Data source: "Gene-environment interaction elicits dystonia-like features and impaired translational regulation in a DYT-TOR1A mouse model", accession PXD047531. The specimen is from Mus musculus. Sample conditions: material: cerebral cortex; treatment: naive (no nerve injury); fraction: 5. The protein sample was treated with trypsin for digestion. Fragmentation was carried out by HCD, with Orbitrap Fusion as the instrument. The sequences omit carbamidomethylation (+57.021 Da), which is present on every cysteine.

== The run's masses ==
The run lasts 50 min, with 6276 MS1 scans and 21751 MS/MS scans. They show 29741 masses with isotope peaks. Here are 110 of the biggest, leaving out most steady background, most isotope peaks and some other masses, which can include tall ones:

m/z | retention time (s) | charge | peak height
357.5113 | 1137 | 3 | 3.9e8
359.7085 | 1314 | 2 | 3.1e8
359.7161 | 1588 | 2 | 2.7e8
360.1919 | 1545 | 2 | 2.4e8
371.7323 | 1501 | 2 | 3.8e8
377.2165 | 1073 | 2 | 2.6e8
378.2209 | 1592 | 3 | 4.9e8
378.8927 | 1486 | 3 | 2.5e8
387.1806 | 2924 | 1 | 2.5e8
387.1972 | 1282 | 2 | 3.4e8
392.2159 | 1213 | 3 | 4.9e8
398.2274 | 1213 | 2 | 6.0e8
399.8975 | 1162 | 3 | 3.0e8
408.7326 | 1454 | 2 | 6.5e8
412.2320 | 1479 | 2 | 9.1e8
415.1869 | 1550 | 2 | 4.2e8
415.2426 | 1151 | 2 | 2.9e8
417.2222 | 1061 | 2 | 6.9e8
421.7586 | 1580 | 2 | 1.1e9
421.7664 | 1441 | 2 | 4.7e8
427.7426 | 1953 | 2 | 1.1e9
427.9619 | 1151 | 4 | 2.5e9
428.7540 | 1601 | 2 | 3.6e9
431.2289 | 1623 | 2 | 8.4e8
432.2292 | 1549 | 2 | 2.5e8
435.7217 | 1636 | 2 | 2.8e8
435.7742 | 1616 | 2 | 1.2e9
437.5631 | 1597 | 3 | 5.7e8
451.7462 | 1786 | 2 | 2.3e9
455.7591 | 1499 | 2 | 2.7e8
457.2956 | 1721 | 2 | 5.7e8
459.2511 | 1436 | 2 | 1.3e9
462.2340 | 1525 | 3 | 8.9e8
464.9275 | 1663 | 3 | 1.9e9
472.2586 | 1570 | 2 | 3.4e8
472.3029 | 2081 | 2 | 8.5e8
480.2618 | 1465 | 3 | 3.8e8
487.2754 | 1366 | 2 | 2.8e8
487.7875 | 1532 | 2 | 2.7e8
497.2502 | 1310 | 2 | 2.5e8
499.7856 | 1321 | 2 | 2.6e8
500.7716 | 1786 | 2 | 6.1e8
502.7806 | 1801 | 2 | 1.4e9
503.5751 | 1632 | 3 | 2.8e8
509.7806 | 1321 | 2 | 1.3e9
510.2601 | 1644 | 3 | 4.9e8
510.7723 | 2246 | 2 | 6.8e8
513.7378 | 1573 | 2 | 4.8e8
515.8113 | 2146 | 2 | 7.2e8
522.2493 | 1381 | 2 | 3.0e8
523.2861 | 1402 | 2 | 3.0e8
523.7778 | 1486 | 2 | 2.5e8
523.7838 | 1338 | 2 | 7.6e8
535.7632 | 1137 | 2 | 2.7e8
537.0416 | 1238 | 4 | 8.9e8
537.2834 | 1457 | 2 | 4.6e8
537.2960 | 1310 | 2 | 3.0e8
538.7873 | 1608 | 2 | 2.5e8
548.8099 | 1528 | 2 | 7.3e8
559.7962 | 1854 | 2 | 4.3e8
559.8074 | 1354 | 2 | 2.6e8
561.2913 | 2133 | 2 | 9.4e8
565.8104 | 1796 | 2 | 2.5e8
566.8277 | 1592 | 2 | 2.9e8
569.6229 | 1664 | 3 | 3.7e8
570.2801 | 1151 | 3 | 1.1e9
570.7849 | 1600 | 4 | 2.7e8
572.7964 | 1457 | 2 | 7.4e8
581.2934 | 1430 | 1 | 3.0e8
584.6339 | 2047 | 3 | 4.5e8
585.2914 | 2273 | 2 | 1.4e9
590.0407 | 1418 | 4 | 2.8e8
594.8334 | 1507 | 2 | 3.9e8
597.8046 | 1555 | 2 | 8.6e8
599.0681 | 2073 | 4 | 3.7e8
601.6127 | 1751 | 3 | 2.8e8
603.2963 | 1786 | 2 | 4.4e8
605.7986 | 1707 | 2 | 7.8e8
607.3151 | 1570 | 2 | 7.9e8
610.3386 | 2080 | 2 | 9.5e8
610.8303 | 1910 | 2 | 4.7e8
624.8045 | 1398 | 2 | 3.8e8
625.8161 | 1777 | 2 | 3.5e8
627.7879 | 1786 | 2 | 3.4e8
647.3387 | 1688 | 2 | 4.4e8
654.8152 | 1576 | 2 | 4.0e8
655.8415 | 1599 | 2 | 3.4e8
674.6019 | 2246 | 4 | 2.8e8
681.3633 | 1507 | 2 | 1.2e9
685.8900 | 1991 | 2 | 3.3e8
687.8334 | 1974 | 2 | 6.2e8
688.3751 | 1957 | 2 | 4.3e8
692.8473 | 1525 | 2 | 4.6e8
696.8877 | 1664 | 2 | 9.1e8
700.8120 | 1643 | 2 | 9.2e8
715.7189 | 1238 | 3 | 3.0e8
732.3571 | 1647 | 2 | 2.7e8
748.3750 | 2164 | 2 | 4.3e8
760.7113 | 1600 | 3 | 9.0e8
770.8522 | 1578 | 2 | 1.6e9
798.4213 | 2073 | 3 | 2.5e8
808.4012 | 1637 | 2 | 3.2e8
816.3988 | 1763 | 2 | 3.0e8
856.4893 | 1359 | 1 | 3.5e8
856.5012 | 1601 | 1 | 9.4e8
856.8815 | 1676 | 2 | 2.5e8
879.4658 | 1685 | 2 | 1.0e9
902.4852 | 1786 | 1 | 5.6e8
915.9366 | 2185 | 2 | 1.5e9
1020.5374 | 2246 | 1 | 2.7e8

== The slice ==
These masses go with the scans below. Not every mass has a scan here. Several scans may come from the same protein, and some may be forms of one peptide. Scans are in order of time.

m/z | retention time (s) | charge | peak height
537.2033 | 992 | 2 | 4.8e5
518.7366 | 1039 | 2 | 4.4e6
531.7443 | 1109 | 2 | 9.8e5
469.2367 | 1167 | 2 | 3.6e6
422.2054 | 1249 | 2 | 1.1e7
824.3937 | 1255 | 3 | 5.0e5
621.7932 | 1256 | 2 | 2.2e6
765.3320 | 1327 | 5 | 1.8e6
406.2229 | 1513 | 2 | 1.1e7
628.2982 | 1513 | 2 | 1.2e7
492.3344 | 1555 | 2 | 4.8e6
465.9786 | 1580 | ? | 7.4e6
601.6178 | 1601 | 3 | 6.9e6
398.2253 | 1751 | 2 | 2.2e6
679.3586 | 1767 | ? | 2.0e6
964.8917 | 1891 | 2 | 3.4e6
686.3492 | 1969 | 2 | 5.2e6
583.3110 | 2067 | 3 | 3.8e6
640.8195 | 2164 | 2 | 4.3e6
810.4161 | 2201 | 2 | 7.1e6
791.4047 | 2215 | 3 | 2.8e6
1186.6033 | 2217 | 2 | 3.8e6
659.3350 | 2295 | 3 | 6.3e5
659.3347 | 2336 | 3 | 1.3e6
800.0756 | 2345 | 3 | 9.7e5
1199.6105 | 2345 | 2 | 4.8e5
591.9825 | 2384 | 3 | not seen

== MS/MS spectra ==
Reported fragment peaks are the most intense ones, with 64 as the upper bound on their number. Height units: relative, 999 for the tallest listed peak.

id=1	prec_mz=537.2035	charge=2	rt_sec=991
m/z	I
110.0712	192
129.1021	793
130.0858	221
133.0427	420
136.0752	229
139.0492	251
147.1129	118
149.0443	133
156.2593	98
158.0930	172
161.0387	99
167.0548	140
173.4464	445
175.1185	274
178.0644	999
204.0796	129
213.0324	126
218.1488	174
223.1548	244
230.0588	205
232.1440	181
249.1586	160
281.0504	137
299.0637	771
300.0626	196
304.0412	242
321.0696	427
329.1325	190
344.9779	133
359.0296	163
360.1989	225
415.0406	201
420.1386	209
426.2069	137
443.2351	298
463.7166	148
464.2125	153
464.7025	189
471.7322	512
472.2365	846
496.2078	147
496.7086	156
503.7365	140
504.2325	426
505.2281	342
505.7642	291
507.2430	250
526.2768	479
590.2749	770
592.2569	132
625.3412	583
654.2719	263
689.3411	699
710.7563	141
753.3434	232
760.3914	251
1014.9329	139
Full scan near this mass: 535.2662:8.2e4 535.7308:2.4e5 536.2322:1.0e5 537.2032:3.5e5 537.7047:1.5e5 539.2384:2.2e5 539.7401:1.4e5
Shortlist:
- CCVM[Oxidation]M[Oxidation]QGR [0.99]
Fragment annotation: 590.2749 (y5-CH4SO), 689.3411 (y6-CH4SO), 321.0696 (b2), 133.0427 (a1), 443.2351 (y4-CH4SO), 175.1185 (y1), 654.2719 (y5), 507.2430 (y4), 753.3434 (y6), 360.1989 (y3), 420.1386 (b3), 232.1440 (y2), 158.0930 (y1-NH3)

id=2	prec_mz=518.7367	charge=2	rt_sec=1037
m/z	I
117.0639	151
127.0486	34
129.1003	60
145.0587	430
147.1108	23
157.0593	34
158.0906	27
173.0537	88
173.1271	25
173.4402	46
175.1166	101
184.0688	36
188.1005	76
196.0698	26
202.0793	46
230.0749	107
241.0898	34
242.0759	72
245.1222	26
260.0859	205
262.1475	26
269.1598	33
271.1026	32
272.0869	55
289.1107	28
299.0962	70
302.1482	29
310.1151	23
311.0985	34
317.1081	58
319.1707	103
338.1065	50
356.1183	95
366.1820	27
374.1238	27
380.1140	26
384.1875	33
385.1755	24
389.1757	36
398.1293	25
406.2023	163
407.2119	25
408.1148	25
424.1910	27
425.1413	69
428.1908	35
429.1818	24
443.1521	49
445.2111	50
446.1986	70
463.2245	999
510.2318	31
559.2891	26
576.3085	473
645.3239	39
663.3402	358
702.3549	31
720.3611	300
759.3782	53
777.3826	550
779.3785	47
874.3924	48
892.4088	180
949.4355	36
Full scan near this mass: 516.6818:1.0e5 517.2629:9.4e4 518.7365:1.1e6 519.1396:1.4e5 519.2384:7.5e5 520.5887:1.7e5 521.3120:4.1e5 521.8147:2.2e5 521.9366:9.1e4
Shortlist:
- SGDGGSLGSGSR [0.99]
Fragment annotation: 463.2245 (y5), 777.3826 (y9), 576.3085 (y6), 145.0587 (b2), 663.3402 (y7), 720.3611 (y8), 260.0859 (b3), 892.4088 (y10), 406.2023 (y4), 117.0639 (a2), 230.0749 (GDG internal), 319.1707 (y3), 175.1166 (y1), 356.1183 (b5-H2O), 173.0537 (GD internal), 242.0759 (b3-H2O), 446.1986 (y5-NH3), 299.0962 (b4-H2O), 317.1081 (b4), 759.3782 (y9-H2O), 445.2111 (y5-H2O), 443.1521 (b6-H2O), 874.3924 (y10-H2O), 202.0793 (GGS internal), 645.3239 (y7-H2O), 389.1757 (y4-NH3), 949.4355 (y11), 127.0486 (b2-H2O), 702.3549 (y8-H2O), 302.1482 (y3-NH3), 289.1107 (a4), 158.0906 (y1-NH3), 245.1222 (y2-NH3), 262.1475 (y2)

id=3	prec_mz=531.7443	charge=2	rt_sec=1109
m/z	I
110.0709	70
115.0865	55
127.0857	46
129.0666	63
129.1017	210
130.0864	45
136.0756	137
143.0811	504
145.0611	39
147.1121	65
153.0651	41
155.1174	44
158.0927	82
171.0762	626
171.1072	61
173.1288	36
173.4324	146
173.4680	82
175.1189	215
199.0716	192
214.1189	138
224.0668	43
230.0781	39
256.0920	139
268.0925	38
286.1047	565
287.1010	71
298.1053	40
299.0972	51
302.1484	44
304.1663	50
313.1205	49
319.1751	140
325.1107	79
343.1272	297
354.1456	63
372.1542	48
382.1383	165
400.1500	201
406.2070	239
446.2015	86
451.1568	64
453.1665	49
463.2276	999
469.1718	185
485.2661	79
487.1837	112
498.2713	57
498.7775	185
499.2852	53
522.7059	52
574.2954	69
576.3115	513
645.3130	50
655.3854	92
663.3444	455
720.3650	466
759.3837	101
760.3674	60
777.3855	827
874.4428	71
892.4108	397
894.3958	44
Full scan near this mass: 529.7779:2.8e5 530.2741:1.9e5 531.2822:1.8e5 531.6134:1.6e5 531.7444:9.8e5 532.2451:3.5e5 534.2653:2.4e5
Relative to scan 2, this peptide measures about 26.02 Da heavier. Recurring here: that scan's y3, y4, y5, y6, y7, y8, y9 and y10. Shifted by that mass: that scan's b2 to 171.0762, b3 to 286.1047, b4 to 343.1272.
Shortlist:
- [Delta:H(2)C(2)]-SGDGGSLGSGSR [0.90]
Fragment annotation: 463.2276 (y5), 777.3855 (y9), 171.0762 (b2), 286.1047 (b3), 576.3115 (y6), 143.0811 (a2), 720.3650 (y8), 663.3444 (y7), 892.4108 (y10), 343.1272 (b4), 406.2070 (y4), 175.1189 (y1), 400.1500 (b5), 469.1718 (b6-H2O), 382.1383 (b5-H2O), 319.1751 (y3), 487.1837 (b6), 759.3837 (y9-H2O), 446.2015 (y5-NH3), 158.0927 (y1-NH3), 325.1107 (b4-H2O), 287.1010 (GDGG internal), 760.3674 (y9-NH3), 372.1542 (a5), 302.1484 (y3-NH3), 153.0651 (b2-H2O), 230.0781 (GDG internal), 145.0611 (GS internal), 268.0925 (b3-H2O)

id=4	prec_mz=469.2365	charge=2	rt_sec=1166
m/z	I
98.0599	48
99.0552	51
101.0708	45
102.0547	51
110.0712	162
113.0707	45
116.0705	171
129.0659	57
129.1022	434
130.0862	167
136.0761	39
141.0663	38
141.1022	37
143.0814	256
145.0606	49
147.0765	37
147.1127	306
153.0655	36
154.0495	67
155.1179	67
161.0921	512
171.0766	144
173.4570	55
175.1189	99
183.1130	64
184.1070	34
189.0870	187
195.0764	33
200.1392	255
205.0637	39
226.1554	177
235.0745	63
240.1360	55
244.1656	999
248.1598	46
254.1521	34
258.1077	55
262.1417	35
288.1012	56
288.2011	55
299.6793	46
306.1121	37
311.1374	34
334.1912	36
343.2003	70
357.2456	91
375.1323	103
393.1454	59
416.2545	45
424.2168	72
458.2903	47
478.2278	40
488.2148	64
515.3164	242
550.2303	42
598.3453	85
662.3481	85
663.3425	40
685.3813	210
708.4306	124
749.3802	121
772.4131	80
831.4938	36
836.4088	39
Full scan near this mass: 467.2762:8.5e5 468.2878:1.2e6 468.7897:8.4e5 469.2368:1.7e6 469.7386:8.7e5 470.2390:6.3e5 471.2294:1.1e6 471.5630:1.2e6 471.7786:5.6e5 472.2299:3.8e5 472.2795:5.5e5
Shortlist:
- TSSM[Oxidation]GTLPK [0.99]
Fragment annotation: 244.1656 (y2), 161.0921 (a2), 129.1022 (y1-H2O), 147.1127 (y1), 515.3164 (y5), 685.3813 (y7-CH4SO), 189.0870 (b2), 226.1554 (y2-H2O), 130.0862 (y1-NH3), 171.0766 (b2-H2O), 749.3802 (y7), 357.2456 (y3), 662.3481 (y6), 772.4131 (y8-CH4SO), 235.0745 (SM[Oxidation] internal), 288.1012 (M[Oxidation]GT-H2O internal), 258.1077 (b3-H2O), 458.2903 (y4), 836.4088 (y8), 205.0637 (M[Oxidation]G internal), 306.1121 (M[Oxidation]GT internal)

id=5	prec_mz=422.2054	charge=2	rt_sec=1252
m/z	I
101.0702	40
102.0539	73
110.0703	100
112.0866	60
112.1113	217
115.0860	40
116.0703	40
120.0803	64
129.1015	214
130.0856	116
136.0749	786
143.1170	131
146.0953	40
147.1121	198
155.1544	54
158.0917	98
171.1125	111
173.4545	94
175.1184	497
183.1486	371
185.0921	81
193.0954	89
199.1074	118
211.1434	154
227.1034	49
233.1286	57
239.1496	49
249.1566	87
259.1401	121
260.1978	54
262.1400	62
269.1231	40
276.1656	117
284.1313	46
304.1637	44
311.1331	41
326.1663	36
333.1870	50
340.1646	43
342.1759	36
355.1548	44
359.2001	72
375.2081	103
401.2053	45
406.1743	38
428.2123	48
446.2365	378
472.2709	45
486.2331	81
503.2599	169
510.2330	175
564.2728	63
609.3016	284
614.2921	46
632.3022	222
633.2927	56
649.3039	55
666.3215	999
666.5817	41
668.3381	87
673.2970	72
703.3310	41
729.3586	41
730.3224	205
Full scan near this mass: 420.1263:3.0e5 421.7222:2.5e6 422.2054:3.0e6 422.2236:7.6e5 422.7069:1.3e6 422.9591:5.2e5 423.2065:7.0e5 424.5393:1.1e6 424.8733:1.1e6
Shortlist:
- LGYSM[Oxidation]TR [0.99]
Fragment annotation: 666.3215 (y6-CH4SO), 136.0749 (immonium Y), 175.1184 (y1), 446.2365 (y4-CH4SO), 609.3016 (y5-CH4SO), 730.3224 (y6), 510.2330 (y4), 143.1170 (a2), 259.1401 (y2-NH3), 276.1656 (y2), 171.1125 (b2), 158.0917 (y1-NH3), 673.2970 (y5), 359.2001 (y3-CH4SO), 112.0866 (immonium R-NH3), 406.1743 (y3-NH3)

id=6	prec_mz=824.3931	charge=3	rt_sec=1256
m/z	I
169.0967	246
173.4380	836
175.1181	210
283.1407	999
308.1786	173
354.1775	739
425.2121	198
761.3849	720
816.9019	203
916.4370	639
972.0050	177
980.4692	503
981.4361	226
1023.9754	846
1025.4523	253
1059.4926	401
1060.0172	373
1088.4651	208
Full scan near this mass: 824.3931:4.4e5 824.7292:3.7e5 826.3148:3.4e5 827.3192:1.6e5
Shortlist:
- [Delta:H(2)C(2)]-AANAASGAGGSSAAAGSRPGDGGSLGSGAR [0.40]
Fragment annotation: 283.1407 (b3), 1023.9754 (y25²⁺), 354.1775 (b4), 761.3849 (y9), 916.4370 (y22²⁺), 980.4692 (y24²⁺), 1059.4926 (y26²⁺), 169.0967 (b2), 981.4361 (b13-H2O), 175.1181 (y1), 425.2121 (b5)

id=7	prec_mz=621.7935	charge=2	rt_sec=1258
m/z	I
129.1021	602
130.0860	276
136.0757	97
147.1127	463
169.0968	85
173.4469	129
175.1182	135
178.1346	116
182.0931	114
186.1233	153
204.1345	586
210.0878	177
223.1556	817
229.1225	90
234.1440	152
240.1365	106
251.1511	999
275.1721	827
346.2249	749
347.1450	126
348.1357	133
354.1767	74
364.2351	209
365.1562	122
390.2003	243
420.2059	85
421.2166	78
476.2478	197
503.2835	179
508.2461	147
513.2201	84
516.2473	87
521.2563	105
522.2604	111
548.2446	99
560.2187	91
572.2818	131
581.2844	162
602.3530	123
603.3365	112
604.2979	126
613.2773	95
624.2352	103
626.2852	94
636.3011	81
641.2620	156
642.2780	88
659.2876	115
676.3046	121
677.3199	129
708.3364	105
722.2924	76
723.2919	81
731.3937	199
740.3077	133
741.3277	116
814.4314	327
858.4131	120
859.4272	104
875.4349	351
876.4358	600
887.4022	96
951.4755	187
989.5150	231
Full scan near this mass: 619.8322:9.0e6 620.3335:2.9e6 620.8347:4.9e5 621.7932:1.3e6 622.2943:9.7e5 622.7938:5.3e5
Shortlist:
- [Acetyl]-ANHM[Oxidation]EVLDAGK [0.85]
Fragment annotation: 275.1721 (y3), 129.1021 (y1-H2O), 204.1345 (y2), 147.1127 (y1), 814.4314 (y8-CH4SO), 130.0860 (y1-NH3), 390.2003 (y4), 731.3937 (y7), 476.2478 (y9-CH4SO²⁺), 503.2835 (y5), 210.0878 (b2-H2O), 186.1233 (y2-H2O), 508.2461 (y9²⁺), 740.3077 (b6), 348.1357 (b3-NH3), 347.1450 (b3-H2O), 602.3530 (y6), 365.1562 (b3), 676.3046 (b6-CH4SO), 613.2773 (p-NH3²⁺), 722.2924 (b6-H2O)

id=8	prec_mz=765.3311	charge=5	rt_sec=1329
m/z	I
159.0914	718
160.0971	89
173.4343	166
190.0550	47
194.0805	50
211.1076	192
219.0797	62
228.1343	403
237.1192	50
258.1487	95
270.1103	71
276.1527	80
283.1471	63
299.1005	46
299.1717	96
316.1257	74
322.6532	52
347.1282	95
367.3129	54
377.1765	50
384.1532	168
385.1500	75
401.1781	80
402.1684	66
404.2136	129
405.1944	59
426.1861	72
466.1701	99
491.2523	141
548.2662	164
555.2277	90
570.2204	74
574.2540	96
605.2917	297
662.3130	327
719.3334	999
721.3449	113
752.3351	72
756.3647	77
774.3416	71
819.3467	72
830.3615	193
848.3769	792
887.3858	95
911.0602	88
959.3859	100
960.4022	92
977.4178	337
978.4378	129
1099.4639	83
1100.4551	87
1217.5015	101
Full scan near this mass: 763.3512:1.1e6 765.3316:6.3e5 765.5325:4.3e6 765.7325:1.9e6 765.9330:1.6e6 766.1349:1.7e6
Shortlist:
- VQAM[Oxidation]QISEKEDDDNEKREDPGDNWEEGGGGSGAEK [0.90]
Fragment annotation: 719.3334 (y9), 848.3769 (y10), 159.0914 (immonium W), 228.1343 (b2), 977.4178 (y11), 662.3130 (y8), 605.2917 (y7), 830.3615 (y10-H2O), 211.1076 (b2-NH3), 384.1532 (PGDN internal), 548.2662 (y6), 491.2523 (y5), 404.2136 (y4), 299.1717 (b3), 887.3858 (b23³⁺), 258.1487 (y2-H2O), 960.4022 (y11-NH3), 276.1527 (y2), 401.1781 (RED internal), 756.3647 (b7-H2O), 270.1103 (DPG internal), 219.0797 (AM[Oxidation] internal), 322.6532 (y8-H2O²⁺), 237.1192 (y5-H2O²⁺)

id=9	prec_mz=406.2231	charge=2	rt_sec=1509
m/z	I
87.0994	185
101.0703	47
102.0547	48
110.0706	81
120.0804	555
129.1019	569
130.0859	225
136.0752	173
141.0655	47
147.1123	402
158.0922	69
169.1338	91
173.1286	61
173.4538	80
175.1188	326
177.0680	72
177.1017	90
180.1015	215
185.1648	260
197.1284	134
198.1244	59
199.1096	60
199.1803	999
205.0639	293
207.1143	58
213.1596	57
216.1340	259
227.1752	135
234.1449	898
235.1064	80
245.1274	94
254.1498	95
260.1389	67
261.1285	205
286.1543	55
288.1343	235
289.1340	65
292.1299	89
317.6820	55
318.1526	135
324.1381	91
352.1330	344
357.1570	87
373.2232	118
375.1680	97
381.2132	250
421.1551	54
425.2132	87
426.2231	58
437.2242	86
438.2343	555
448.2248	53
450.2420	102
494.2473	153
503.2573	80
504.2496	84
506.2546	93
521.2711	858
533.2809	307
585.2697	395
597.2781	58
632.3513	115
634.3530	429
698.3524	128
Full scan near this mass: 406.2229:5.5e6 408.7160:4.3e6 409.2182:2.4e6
Shortlist:
- IIM[Oxidation]GFSK [0.99]
Fragment annotation: 199.1803 (a2), 234.1449 (y2), 521.2711 (y5-CH4SO), 129.1019 (y1-H2O), 120.0804 (immonium F), 438.2343 (y4), 634.3530 (y6-CH4SO), 147.1123 (y1), 585.2697 (y5), 352.1330 (M[Oxidation]GF internal), 216.1340 (y2-H2O), 381.2132 (y3), 130.0859 (y1-NH3), 227.1752 (b2), 698.3524 (y6), 292.1299 (GFS internal)

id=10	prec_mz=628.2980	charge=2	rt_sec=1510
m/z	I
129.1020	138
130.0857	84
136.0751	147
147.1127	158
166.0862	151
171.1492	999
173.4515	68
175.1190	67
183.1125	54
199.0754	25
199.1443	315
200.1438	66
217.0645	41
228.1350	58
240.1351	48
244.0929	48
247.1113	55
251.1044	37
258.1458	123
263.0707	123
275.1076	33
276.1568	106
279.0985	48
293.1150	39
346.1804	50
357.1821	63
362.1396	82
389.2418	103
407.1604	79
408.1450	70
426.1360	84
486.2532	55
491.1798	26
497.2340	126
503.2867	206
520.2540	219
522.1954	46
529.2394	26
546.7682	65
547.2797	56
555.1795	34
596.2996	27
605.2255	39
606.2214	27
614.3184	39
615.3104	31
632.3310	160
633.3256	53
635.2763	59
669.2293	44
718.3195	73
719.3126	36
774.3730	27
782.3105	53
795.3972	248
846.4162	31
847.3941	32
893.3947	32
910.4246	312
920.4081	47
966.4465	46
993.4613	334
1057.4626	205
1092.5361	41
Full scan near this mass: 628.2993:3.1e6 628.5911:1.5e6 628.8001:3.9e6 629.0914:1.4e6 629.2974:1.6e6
Shortlist:
- VVM[Oxidation]DYENLEK [0.99]
Fragment annotation: 171.1492 (a2), 993.4613 (y8-CH4SO), 199.1443 (b2), 910.4246 (y7), 795.3972 (y6), 503.2867 (y4), 1057.4626 (y8), 632.3310 (y5), 147.1127 (y1), 136.0751 (immonium Y), 129.1020 (y1-H2O), 497.2340 (y8-CH4SO²⁺), 263.0707 (M[Oxidation]D internal), 258.1458 (y2-H2O), 276.1568 (y2), 389.2418 (y3), 426.1360 (M[Oxidation]DY internal), 130.0857 (y1-NH3), 362.1396 (VM[Oxidation]D internal), 407.1604 (YEN internal), 408.1450 (DYE internal), 357.1821 (ENL internal), 228.1350 (NL internal), 247.1113 (VM[Oxidation] internal), 486.2532 (y4-NH3), 346.1804 (b3), 279.0985 (DY internal), 244.0929 (EN internal), 1092.5361 (y9-CH4SO), 293.1150 (YE internal), 614.3184 (y5-H2O), 251.1044 (DY-CO internal), 555.1795 (M[Oxidation]DYE internal), 893.3947 (y7-NH3), 615.3104 (y5-NH3), 596.2996 (p-CH4SO²⁺), 529.2394 (y8²⁺)

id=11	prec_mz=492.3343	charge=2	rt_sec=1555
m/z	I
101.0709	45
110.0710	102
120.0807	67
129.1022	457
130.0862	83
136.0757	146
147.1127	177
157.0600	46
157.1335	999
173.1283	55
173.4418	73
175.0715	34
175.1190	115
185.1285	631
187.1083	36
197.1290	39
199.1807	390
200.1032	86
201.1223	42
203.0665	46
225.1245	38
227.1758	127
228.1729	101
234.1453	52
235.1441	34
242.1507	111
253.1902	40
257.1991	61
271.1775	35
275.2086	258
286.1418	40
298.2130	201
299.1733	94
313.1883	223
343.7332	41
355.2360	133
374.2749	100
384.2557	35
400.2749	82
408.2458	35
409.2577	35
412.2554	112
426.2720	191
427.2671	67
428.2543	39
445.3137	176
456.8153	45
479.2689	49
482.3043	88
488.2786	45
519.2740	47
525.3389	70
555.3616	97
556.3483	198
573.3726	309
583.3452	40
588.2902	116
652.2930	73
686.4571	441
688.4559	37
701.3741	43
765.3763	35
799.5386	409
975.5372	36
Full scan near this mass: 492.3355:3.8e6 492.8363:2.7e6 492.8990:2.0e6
Shortlist:
- ALLIQAVKK [0.99]
Fragment annotation: 157.1335 (a2), 185.1285 (b2), 129.1022 (y1-H2O), 686.4571 (y6), 799.5386 (y7), 199.1807 (LL-CO internal), 573.3726 (y5), 275.2086 (y2), 313.1883 (IQA internal), 298.2130 (b3), 556.3483 (y5-NH3), 426.2720 (LIQA internal), 147.1127 (y1), 445.3137 (y4), 355.2360 (LIQ internal), 227.1758 (LL internal), 412.2554 (IQAV internal), 242.1507 (IQ internal), 228.1729 (VK internal), 374.2749 (y3), 299.1733 (QAV internal), 200.1032 (QA internal), 130.0862 (y1-NH3), 400.2749 (y7²⁺), 427.2671 (QAVK internal), 257.1991 (y2-H2O), 101.0709 (immonium Q), 456.8153 (y8²⁺), 343.7332 (y6²⁺)

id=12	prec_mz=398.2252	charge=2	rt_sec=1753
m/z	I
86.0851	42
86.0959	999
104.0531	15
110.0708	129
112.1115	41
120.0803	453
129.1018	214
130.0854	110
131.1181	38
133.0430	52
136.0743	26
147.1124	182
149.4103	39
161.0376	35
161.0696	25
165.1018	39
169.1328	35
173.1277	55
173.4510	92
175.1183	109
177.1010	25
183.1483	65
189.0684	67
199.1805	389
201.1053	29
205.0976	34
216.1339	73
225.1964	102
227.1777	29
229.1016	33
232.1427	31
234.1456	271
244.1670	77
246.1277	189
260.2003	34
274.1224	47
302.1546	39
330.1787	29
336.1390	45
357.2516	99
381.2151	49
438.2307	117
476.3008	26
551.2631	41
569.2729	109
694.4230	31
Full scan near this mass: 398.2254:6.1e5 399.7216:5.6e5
Relative to scan 9, the neutral mass is about 16.00 Da lighter. Recurring here: scan 9's b2, y1, y2, y3 and y4. Moved by the same mass: scan 9's y5 to 569.2729.
Shortlist:
- IIMGFSK [0.98]
Fragment annotation: 86.0959 (immonium L/I), 120.0803 (immonium F), 199.1805 (a2), 234.1456 (y2), 129.1018 (y1-H2O), 147.1124 (y1), 438.2307 (y4), 130.0854 (y1-NH3), 569.2729 (y5), 216.1339 (y2-H2O), 189.0684 (MG internal), 381.2151 (y3), 336.1390 (MGF internal), 551.2631 (y5-H2O), 302.1546 (IMG internal), 205.0976 (GF internal), 227.1777 (b2), 177.1010 (GF-CO internal), 104.0531 (immonium M)

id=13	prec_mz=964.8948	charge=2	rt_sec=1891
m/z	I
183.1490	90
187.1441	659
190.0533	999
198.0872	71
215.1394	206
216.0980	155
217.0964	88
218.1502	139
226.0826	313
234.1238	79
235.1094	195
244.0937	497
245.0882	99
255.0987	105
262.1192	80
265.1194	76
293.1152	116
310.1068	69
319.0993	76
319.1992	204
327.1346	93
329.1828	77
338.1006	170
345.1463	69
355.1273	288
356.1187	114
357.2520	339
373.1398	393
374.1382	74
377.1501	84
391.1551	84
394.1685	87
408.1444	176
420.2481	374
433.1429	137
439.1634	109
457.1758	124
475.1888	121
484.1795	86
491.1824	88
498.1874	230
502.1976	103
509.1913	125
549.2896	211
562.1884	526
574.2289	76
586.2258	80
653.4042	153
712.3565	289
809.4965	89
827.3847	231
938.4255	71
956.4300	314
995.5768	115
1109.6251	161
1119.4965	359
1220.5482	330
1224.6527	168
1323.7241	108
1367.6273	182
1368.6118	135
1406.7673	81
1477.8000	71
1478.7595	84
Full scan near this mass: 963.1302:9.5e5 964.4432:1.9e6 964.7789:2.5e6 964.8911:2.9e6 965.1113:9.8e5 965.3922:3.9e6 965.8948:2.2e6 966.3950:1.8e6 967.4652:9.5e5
Shortlist:
- [Acetyl]-M[Oxidation]ENEFTYEDYETTAK [0.99]
Fragment annotation: 190.0533 (b1), 562.1884 (b4), 373.1398 (ENE internal), 420.2481 (y4), 1119.4965 (y9), 1220.5482 (y10), 956.4300 (y8), 712.3565 (y6), 355.1273 (ENE-H2O internal), 827.3847 (y7), 498.1874 (b4-CH4SO), 549.2896 (y5), 319.1992 (y3), 1367.6273 (y11), 408.1444 (YED internal), 218.1502 (y2), 433.1429 (b3), 509.1913 (TYED internal), 255.0987 (b2-CH4SO), 319.0993 (b2), 938.4255 (y8-H2O)
Probably mixed in: TLNFNEEGDAEEAM[Oxidation]VDNWRPAQPLK (3+), giving 215.1394 (b2), 329.1828 (b3), 357.2520 (y3), 653.4042 (y6), 1109.6251 (y9), 1224.6527 (y10), 1323.7241 (y11)

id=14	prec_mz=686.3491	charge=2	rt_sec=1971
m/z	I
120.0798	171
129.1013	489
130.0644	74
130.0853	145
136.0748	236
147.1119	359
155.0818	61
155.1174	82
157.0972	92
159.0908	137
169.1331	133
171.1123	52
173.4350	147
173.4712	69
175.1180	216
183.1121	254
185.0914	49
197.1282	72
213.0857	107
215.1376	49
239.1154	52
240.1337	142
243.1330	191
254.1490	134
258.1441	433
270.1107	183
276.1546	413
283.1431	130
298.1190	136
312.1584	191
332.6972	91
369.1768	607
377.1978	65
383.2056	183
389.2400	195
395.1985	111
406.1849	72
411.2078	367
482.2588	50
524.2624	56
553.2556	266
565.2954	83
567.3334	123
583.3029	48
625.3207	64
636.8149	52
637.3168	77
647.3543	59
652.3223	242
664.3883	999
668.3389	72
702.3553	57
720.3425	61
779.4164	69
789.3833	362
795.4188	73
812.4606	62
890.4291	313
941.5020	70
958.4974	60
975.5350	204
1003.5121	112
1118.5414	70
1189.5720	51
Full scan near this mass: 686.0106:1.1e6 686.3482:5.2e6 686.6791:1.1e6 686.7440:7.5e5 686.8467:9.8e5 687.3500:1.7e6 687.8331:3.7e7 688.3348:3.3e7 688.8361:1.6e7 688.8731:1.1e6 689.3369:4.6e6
Shortlist:
- [Delta:H(2)C(2)]-VGADLTHVFCAR [0.75]
Fragment annotation: 369.1768 (b4), 789.3833 (y6), 890.4291 (y7), 553.2556 (y4), 183.1121 (b2), 652.3223 (y5), 175.1180 (y1), 120.0798 (immonium F), 254.1490 (b3), 1003.5121 (y8), 395.1985 (y6²⁺), 565.2954 (b6-H2O), 155.1174 (a2), 406.1849 (y3), 1118.5414 (y9), 702.3553 (b7-H2O), 1189.5720 (y10), 482.2588 (b5), 583.3029 (b6)

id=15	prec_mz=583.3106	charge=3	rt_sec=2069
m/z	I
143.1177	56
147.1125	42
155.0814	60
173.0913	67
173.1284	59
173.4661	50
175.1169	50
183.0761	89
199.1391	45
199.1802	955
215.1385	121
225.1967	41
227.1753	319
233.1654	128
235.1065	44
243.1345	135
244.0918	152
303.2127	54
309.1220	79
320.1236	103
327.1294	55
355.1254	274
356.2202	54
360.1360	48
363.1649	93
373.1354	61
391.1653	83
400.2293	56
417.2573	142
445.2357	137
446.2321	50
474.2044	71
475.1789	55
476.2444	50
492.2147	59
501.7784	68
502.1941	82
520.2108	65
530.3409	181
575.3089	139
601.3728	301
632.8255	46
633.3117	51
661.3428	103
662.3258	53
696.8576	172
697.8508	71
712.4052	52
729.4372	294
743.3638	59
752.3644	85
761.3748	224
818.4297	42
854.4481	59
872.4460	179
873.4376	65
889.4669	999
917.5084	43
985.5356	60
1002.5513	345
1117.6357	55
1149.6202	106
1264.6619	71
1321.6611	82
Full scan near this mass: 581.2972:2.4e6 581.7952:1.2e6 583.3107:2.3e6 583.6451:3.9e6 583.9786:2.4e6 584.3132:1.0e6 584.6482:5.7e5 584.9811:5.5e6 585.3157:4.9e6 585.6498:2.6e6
Shortlist:
- LLEAGDFICQALNRK [0.99]
Fragment annotation: 889.4669 (y7), 199.1802 (a2), 1002.5513 (y8), 227.1753 (b2), 601.3728 (y5), 729.4372 (y6), 761.3748 (y13²⁺), 530.3409 (y4), 872.4460 (y7-NH3), 696.8576 (y12²⁺), 244.0918 (AGD internal), 417.2573 (y3), 575.3089 (y9²⁺), 445.2357 (y7²⁺), 243.1345 (LE internal), 215.1385 (LE-CO internal), 1149.6202 (y9), 320.1236 (GDF internal), 661.3428 (y11²⁺), 752.3644 (y13-H2O²⁺), 1321.6611 (y11), 1264.6619 (y10), 501.7784 (y8²⁺), 373.1354 (EAGD internal), 985.5356 (y8-NH3), 400.2293 (y3-NH3), 303.2127 (y2), 356.2202 (b3), 712.4052 (y6-NH3), 360.1360 (CQA internal), 632.8255 (y10²⁺), 147.1125 (y1)

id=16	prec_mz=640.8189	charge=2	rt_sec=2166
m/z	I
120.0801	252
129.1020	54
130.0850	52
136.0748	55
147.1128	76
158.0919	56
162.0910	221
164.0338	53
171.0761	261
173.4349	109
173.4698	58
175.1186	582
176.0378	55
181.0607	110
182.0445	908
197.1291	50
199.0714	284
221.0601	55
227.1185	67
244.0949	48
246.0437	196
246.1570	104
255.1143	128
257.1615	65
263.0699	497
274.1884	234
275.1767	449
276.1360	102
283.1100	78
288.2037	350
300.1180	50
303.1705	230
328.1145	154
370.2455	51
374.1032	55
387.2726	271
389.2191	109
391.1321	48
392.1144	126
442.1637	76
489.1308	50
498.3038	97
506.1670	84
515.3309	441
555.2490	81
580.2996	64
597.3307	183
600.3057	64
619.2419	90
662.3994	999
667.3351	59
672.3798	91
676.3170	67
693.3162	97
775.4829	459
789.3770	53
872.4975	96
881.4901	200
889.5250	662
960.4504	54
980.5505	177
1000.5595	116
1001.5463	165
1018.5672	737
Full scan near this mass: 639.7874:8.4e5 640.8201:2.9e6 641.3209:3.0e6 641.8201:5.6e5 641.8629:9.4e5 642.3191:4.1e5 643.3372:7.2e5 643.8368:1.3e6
Shortlist:
- DM[Oxidation]ENLFQLVR [0.99]
Fragment annotation: 662.3994 (y5), 1018.5672 (y8), 889.5250 (y7), 175.1186 (y1), 263.0699 (b2), 775.4829 (y6), 515.3309 (y4), 199.0714 (b2-CH4SO), 387.2726 (y3), 120.0801 (immonium F), 274.1884 (y2), 1001.5463 (y8-NH3), 328.1145 (b3-CH4SO), 392.1144 (b3), 1000.5595 (y8-H2O), 389.2191 (LFQ internal), 276.1360 (FQ internal), 498.3038 (y4-NH3), 872.4975 (y7-NH3), 619.2419 (b5), 257.1615 (y2-NH3), 158.0919 (y1-NH3), 374.1032 (b3-H2O), 370.2455 (y3-NH3), 489.1308 (b4-NH3), 244.0949 (EN internal)

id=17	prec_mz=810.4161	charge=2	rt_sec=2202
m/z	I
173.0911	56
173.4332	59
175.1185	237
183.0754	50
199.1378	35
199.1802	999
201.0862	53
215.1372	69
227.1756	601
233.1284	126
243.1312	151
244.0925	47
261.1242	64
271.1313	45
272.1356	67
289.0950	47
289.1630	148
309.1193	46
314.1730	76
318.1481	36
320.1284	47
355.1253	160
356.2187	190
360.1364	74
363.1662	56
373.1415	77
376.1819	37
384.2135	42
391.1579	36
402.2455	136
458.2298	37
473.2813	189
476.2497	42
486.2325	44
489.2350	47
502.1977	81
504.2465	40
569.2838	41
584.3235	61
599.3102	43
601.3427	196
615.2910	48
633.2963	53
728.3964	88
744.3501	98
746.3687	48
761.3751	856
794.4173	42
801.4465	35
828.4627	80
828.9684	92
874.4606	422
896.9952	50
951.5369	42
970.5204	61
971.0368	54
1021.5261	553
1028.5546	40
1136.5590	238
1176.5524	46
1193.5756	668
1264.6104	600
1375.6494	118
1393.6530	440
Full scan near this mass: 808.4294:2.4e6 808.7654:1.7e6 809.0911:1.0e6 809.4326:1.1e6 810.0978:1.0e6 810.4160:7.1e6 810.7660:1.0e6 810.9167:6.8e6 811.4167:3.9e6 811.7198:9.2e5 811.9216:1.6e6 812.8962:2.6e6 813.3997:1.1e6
Relative to scan 15, the neutral mass is about 128.09 Da lighter. The peaks in common include that scan's b2 and b3. Shifted by that mass: that scan's y2 to 175.1185 (y1 here), y3 to 289.1630 (y2 here), y4 to 402.2455 (y3 here), y5 to 473.2813 (y4 here), y6 to 601.3427 (y5 here).
Shortlist:
- LLEAGDFICQALNR [0.99]
Fragment annotation: 199.1802 (a2), 761.3751 (y6), 1193.5756 (y10), 227.1756 (b2), 1264.6104 (y11), 1021.5261 (y8), 1393.6530 (y12), 874.4606 (y7), 1136.5590 (y9), 175.1185 (y1), 601.3427 (y5), 356.2187 (b3), 473.2813 (y4), 289.1630 (y2), 402.2455 (y3), 1375.6494 (y12-H2O), 744.3501 (y6-NH3), 314.1730 (LEA internal), 360.1364 (CQA internal), 272.1356 (y2-NH3), 584.3235 (y5-NH3), 173.0911 (EA-CO internal), 201.0862 (EA internal), 183.0754 (EA-H2O internal), 746.3687 (b7), 289.0950 (CQ internal), 244.0925 (AGD internal), 1176.5524 (y10-NH3), 599.3102 (b6)

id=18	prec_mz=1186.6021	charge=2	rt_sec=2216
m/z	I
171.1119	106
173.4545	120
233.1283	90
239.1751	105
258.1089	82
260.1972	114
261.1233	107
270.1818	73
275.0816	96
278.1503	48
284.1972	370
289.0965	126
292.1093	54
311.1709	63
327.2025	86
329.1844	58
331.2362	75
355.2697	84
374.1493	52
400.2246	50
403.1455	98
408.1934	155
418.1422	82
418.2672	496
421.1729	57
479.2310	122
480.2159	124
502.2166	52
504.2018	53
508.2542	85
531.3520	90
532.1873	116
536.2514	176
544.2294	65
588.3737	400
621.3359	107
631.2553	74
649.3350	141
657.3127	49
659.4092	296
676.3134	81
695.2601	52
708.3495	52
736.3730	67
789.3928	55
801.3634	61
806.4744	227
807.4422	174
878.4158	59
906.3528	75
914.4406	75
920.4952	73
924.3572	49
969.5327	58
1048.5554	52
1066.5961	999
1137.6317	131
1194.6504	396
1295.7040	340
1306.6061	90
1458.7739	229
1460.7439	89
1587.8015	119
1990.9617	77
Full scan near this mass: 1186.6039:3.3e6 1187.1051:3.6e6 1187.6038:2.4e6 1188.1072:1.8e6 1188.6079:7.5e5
Shortlist:
- IGIVGGCQEYTGAPYFAGISALK [0.99]
Fragment annotation: 1066.5961 (y10), 418.2672 (y4), 588.3737 (y6), 1194.6504 (y12), 284.1972 (b3), 1295.7040 (y13), 659.4092 (y7), 1458.7739 (y14), 806.4744 (y8), 536.2514 (PYFAG internal), 408.1934 (PYF internal), 649.3350 (PYFAGI internal), 1137.6317 (y11), 289.0965 (CQ internal), 479.2310 (APYF internal), 1587.8015 (y15), 260.1972 (y2), 261.1233 (PY internal), 171.1119 (b2), 275.0816 (GGC internal), 1306.6061 (b13), 531.3520 (y5), 233.1283 (PY-CO internal), 327.2025 (GIVG internal), 258.1089 (QE internal), 418.1422 (CQE internal), 331.2362 (y3), 914.4406 (b9), 270.1818 (GIV internal), 329.1844 (AGIS internal), 969.5327 (y9), 421.1729 (QEY internal), 374.1493 (VGGC internal)

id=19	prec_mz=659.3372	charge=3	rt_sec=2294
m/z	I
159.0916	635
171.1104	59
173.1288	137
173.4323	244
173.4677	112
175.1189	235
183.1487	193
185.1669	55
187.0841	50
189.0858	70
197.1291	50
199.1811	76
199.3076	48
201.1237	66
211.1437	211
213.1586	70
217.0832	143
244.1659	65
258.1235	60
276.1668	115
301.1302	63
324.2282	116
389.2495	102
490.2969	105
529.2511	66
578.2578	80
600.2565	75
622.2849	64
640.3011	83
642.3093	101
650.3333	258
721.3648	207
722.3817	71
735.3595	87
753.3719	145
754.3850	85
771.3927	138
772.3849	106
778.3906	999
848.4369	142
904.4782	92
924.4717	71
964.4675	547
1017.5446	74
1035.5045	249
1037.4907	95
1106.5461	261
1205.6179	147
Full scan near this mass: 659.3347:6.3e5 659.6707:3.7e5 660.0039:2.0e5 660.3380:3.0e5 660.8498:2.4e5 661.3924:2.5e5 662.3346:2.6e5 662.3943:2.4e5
Shortlist:
- TN[Deamidated]GSSPLLVAAWGACTLTR [0.90]
Fragment annotation: 778.3906 (y7), 159.0916 (immonium W), 964.4675 (y8), 1106.5461 (y10), 650.3333 (y5), 1035.5045 (y9), 175.1189 (y1), 211.1437 (PL internal), 721.3648 (y6), 183.1487 (PL-CO internal), 1205.6179 (y11), 753.3719 (b8-H2O), 217.0832 (b2), 771.3927 (b8), 324.2282 (PLL internal), 276.1668 (y2), 490.2969 (y4), 389.2495 (y3), 640.3011 (b7-H2O), 924.4717 (b10-NH3), 213.1586 (LV internal), 189.0858 (a2), 258.1235 (AW internal), 185.1669 (LV-CO internal)

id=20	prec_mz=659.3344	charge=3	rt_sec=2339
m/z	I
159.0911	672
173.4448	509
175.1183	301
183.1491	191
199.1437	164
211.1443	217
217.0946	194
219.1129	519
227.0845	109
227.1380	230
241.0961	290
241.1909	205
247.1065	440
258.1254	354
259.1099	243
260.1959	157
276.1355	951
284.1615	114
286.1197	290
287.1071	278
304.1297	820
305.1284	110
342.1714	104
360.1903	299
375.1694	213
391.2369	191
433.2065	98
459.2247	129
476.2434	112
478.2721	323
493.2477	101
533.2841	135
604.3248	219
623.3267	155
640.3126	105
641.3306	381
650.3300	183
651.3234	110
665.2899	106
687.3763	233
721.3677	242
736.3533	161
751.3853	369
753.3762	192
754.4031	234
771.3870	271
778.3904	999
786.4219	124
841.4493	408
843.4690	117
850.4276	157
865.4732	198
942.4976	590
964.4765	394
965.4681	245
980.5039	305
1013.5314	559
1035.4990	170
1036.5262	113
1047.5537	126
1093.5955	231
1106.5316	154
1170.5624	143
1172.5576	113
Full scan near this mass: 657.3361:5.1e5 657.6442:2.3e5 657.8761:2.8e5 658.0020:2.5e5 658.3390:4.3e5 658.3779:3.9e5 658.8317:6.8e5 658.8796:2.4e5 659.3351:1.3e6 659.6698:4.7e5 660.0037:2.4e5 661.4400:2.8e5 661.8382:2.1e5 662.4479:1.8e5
The same precursor as scan 19. Recurring here: that scan's b8, y1, y5, y6, y7, y8, y9 and y10.
Shortlist:
- TN[Deamidated]GSSPLLVAAWGACTLTR [0.90]
Fragment annotation: 778.3904 (y7), 159.0911 (immonium W), 964.4765 (y8), 175.1183 (y1), 771.3870 (b8), 721.3677 (y6), 375.1694 (CTL internal), 753.3762 (b8-H2O), 650.3300 (y5), 1035.4990 (y9), 1106.5316 (y10)

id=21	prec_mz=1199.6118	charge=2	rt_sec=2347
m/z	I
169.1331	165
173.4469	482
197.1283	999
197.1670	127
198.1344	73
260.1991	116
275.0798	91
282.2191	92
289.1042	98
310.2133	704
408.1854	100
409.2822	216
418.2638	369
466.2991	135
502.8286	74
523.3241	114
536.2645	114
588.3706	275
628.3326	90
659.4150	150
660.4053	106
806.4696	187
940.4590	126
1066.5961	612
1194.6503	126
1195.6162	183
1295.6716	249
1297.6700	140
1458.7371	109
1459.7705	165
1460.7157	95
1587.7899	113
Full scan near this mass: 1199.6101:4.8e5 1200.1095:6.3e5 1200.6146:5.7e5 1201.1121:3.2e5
Against scan 18, the neutral mass is about 26.02 Da heavier. Shared peaks include scan 18's y2, y4, y6, y7, y8, y10, y12 and y15. Shifted by that mass: that scan's b2 to 197.1283, b3 to 310.2133, b9 to 940.4590.
Shortlist:
- [Delta:H(2)C(2)]-IGIVGGCQEYTGAPYFAGISALK [0.90]
Fragment annotation: 197.1283 (b2), 310.2133 (b3), 1066.5961 (y10), 418.2638 (y4), 588.3706 (y6), 409.2822 (b4), 806.4696 (y8), 169.1331 (a2), 659.4150 (y7), 466.2991 (b5), 940.4590 (b9), 1194.6503 (y12), 260.1991 (y2), 523.3241 (b6), 1587.7899 (y15), 1458.7371 (y14), 282.2191 (a3), 275.0798 (GGC internal)

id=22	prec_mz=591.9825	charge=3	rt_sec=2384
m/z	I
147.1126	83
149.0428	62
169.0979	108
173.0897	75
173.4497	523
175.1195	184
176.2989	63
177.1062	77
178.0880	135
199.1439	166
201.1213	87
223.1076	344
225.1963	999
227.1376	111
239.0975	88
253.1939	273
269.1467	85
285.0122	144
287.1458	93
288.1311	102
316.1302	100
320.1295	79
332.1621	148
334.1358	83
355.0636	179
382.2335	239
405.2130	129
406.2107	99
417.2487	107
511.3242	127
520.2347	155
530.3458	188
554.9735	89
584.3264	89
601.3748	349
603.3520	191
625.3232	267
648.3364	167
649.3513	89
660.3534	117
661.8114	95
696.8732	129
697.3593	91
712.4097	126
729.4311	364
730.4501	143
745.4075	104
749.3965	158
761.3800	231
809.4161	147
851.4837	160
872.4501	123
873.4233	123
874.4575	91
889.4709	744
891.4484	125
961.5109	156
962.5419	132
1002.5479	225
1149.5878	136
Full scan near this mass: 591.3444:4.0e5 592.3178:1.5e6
Compared with scan 15, this peptide measures about 26.02 Da heavier. Shared peaks include that scan's y1, y3, y4, y5, y6, y7, y8 and y13²⁺. Shifted by that mass: scan 15's b2 to 253.1939, b3 to 382.2335.
Shortlist:
- [Delta:H(2)C(2)]-LLEAGDFICQALNRK [0.90]
Fragment annotation: 225.1963 (a2), 889.4709 (y7), 729.4311 (y6), 601.3748 (y5), 253.1939 (b2), 625.3232 (b6), 382.2335 (b3), 761.3800 (y13²⁺), 1002.5479 (y8), 530.3458 (y4), 809.4161 (y14-NH3²⁺), 712.4097 (y6-NH3), 872.4501 (y7-NH3), 417.2487 (y3), 147.1126 (y1)

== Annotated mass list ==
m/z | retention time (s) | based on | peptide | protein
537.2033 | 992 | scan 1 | CCVM[Oxidation]M[Oxidation]QGR | Pnp
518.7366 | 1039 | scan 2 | SGDGGSLGSGSR | Cdv3
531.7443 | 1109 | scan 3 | [Delta:H(2)C(2)]-SGDGGSLGSGSR | Cdv3
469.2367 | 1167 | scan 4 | TSSM[Oxidation]GTLPK | Hmgcl
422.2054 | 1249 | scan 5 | LGYSM[Oxidation]TR | Tprg1l
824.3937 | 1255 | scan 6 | [Delta:H(2)C(2)]-AANAASGAGGSSAAAGSRPGDGGSLGSGAR (only a guess) | Cdv3, if the peptide is right
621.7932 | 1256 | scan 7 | [Acetyl]-ANHM[Oxidation]EVLDAGK | Pnp
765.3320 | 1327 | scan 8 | VQAM[Oxidation]QISEKEDDDNEKREDPGDNWEEGGGGSGAEK | Cdv3
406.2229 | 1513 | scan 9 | IIM[Oxidation]GFSK | Hsd17b12
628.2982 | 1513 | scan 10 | VVM[Oxidation]DYENLEK | Pnp
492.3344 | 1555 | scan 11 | ALLIQAVKK | Tprg1l
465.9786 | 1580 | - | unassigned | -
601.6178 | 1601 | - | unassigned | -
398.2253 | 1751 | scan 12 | IIMGFSK | Hsd17b12
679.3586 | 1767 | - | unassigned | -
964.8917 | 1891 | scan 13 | [Acetyl]-M[Oxidation]ENEFTYEDYETTAK | Pnp
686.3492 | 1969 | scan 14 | [Delta:H(2)C(2)]-VGADLTHVFCAR (uncertain) | Naxd, if the peptide is right
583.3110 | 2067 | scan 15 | LLEAGDFICQALNRK | Hmgcl
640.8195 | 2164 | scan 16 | DM[Oxidation]ENLFQLVR | Naxd
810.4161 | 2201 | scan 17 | LLEAGDFICQALNR | Hmgcl
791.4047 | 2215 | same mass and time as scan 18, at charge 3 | IGIVGGCQEYTGAPYFAGISALK | Naxd
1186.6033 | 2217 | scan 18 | IGIVGGCQEYTGAPYFAGISALK | Naxd
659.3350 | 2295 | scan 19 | TN[Deamidated]GSSPLLVAAWGACTLTR | Naxd
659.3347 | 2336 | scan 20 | TN[Deamidated]GSSPLLVAAWGACTLTR | Naxd
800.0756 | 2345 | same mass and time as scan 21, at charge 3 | [Delta:H(2)C(2)]-IGIVGGCQEYTGAPYFAGISALK | Naxd
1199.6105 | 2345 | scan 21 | [Delta:H(2)C(2)]-IGIVGGCQEYTGAPYFAGISALK | Naxd
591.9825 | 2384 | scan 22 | [Delta:H(2)C(2)]-LLEAGDFICQALNRK | Hmgcl

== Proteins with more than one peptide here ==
- Scans 1, 7, 10 and 13: 4 peptides of Purine nucleoside phosphorylase (Pnp, P23492). These scans cover residues 1-15, 77-84 and 245-265 of its 289 residues.
- Scans 2, 3 and 8: 2 peptides of Protein CDV3 (Cdv3, Q4VAA2). These scans cover residues 58-69 and 125-159 of its 281 residues. Scan 6 may belong here too.
- Scans 4, 15, 17 and 22: 3 peptides of Hydroxymethylglutaryl-CoA lyase, mitochondrial (Hmgcl, P38060). These scans cover residues 23-31 and 299-313 of its 325 residues.
- Scans 5 and 11: 2 peptides of Tumor protein p63-regulated gene 1-like protein (Tprg1l, Q9DBS2). These scans cover residues 208-216 and 255-261 of its 266 residues.
- Scans 16, 18, 19, 20 and 21: 3 peptides of ATP-dependent (S)-NAD(P)H-hydrate dehydratase (Naxd, Q9CZ42). These scans cover residues 45-54, 72-94 and 292-310 of its 343 residues. Scan 14 may belong here too.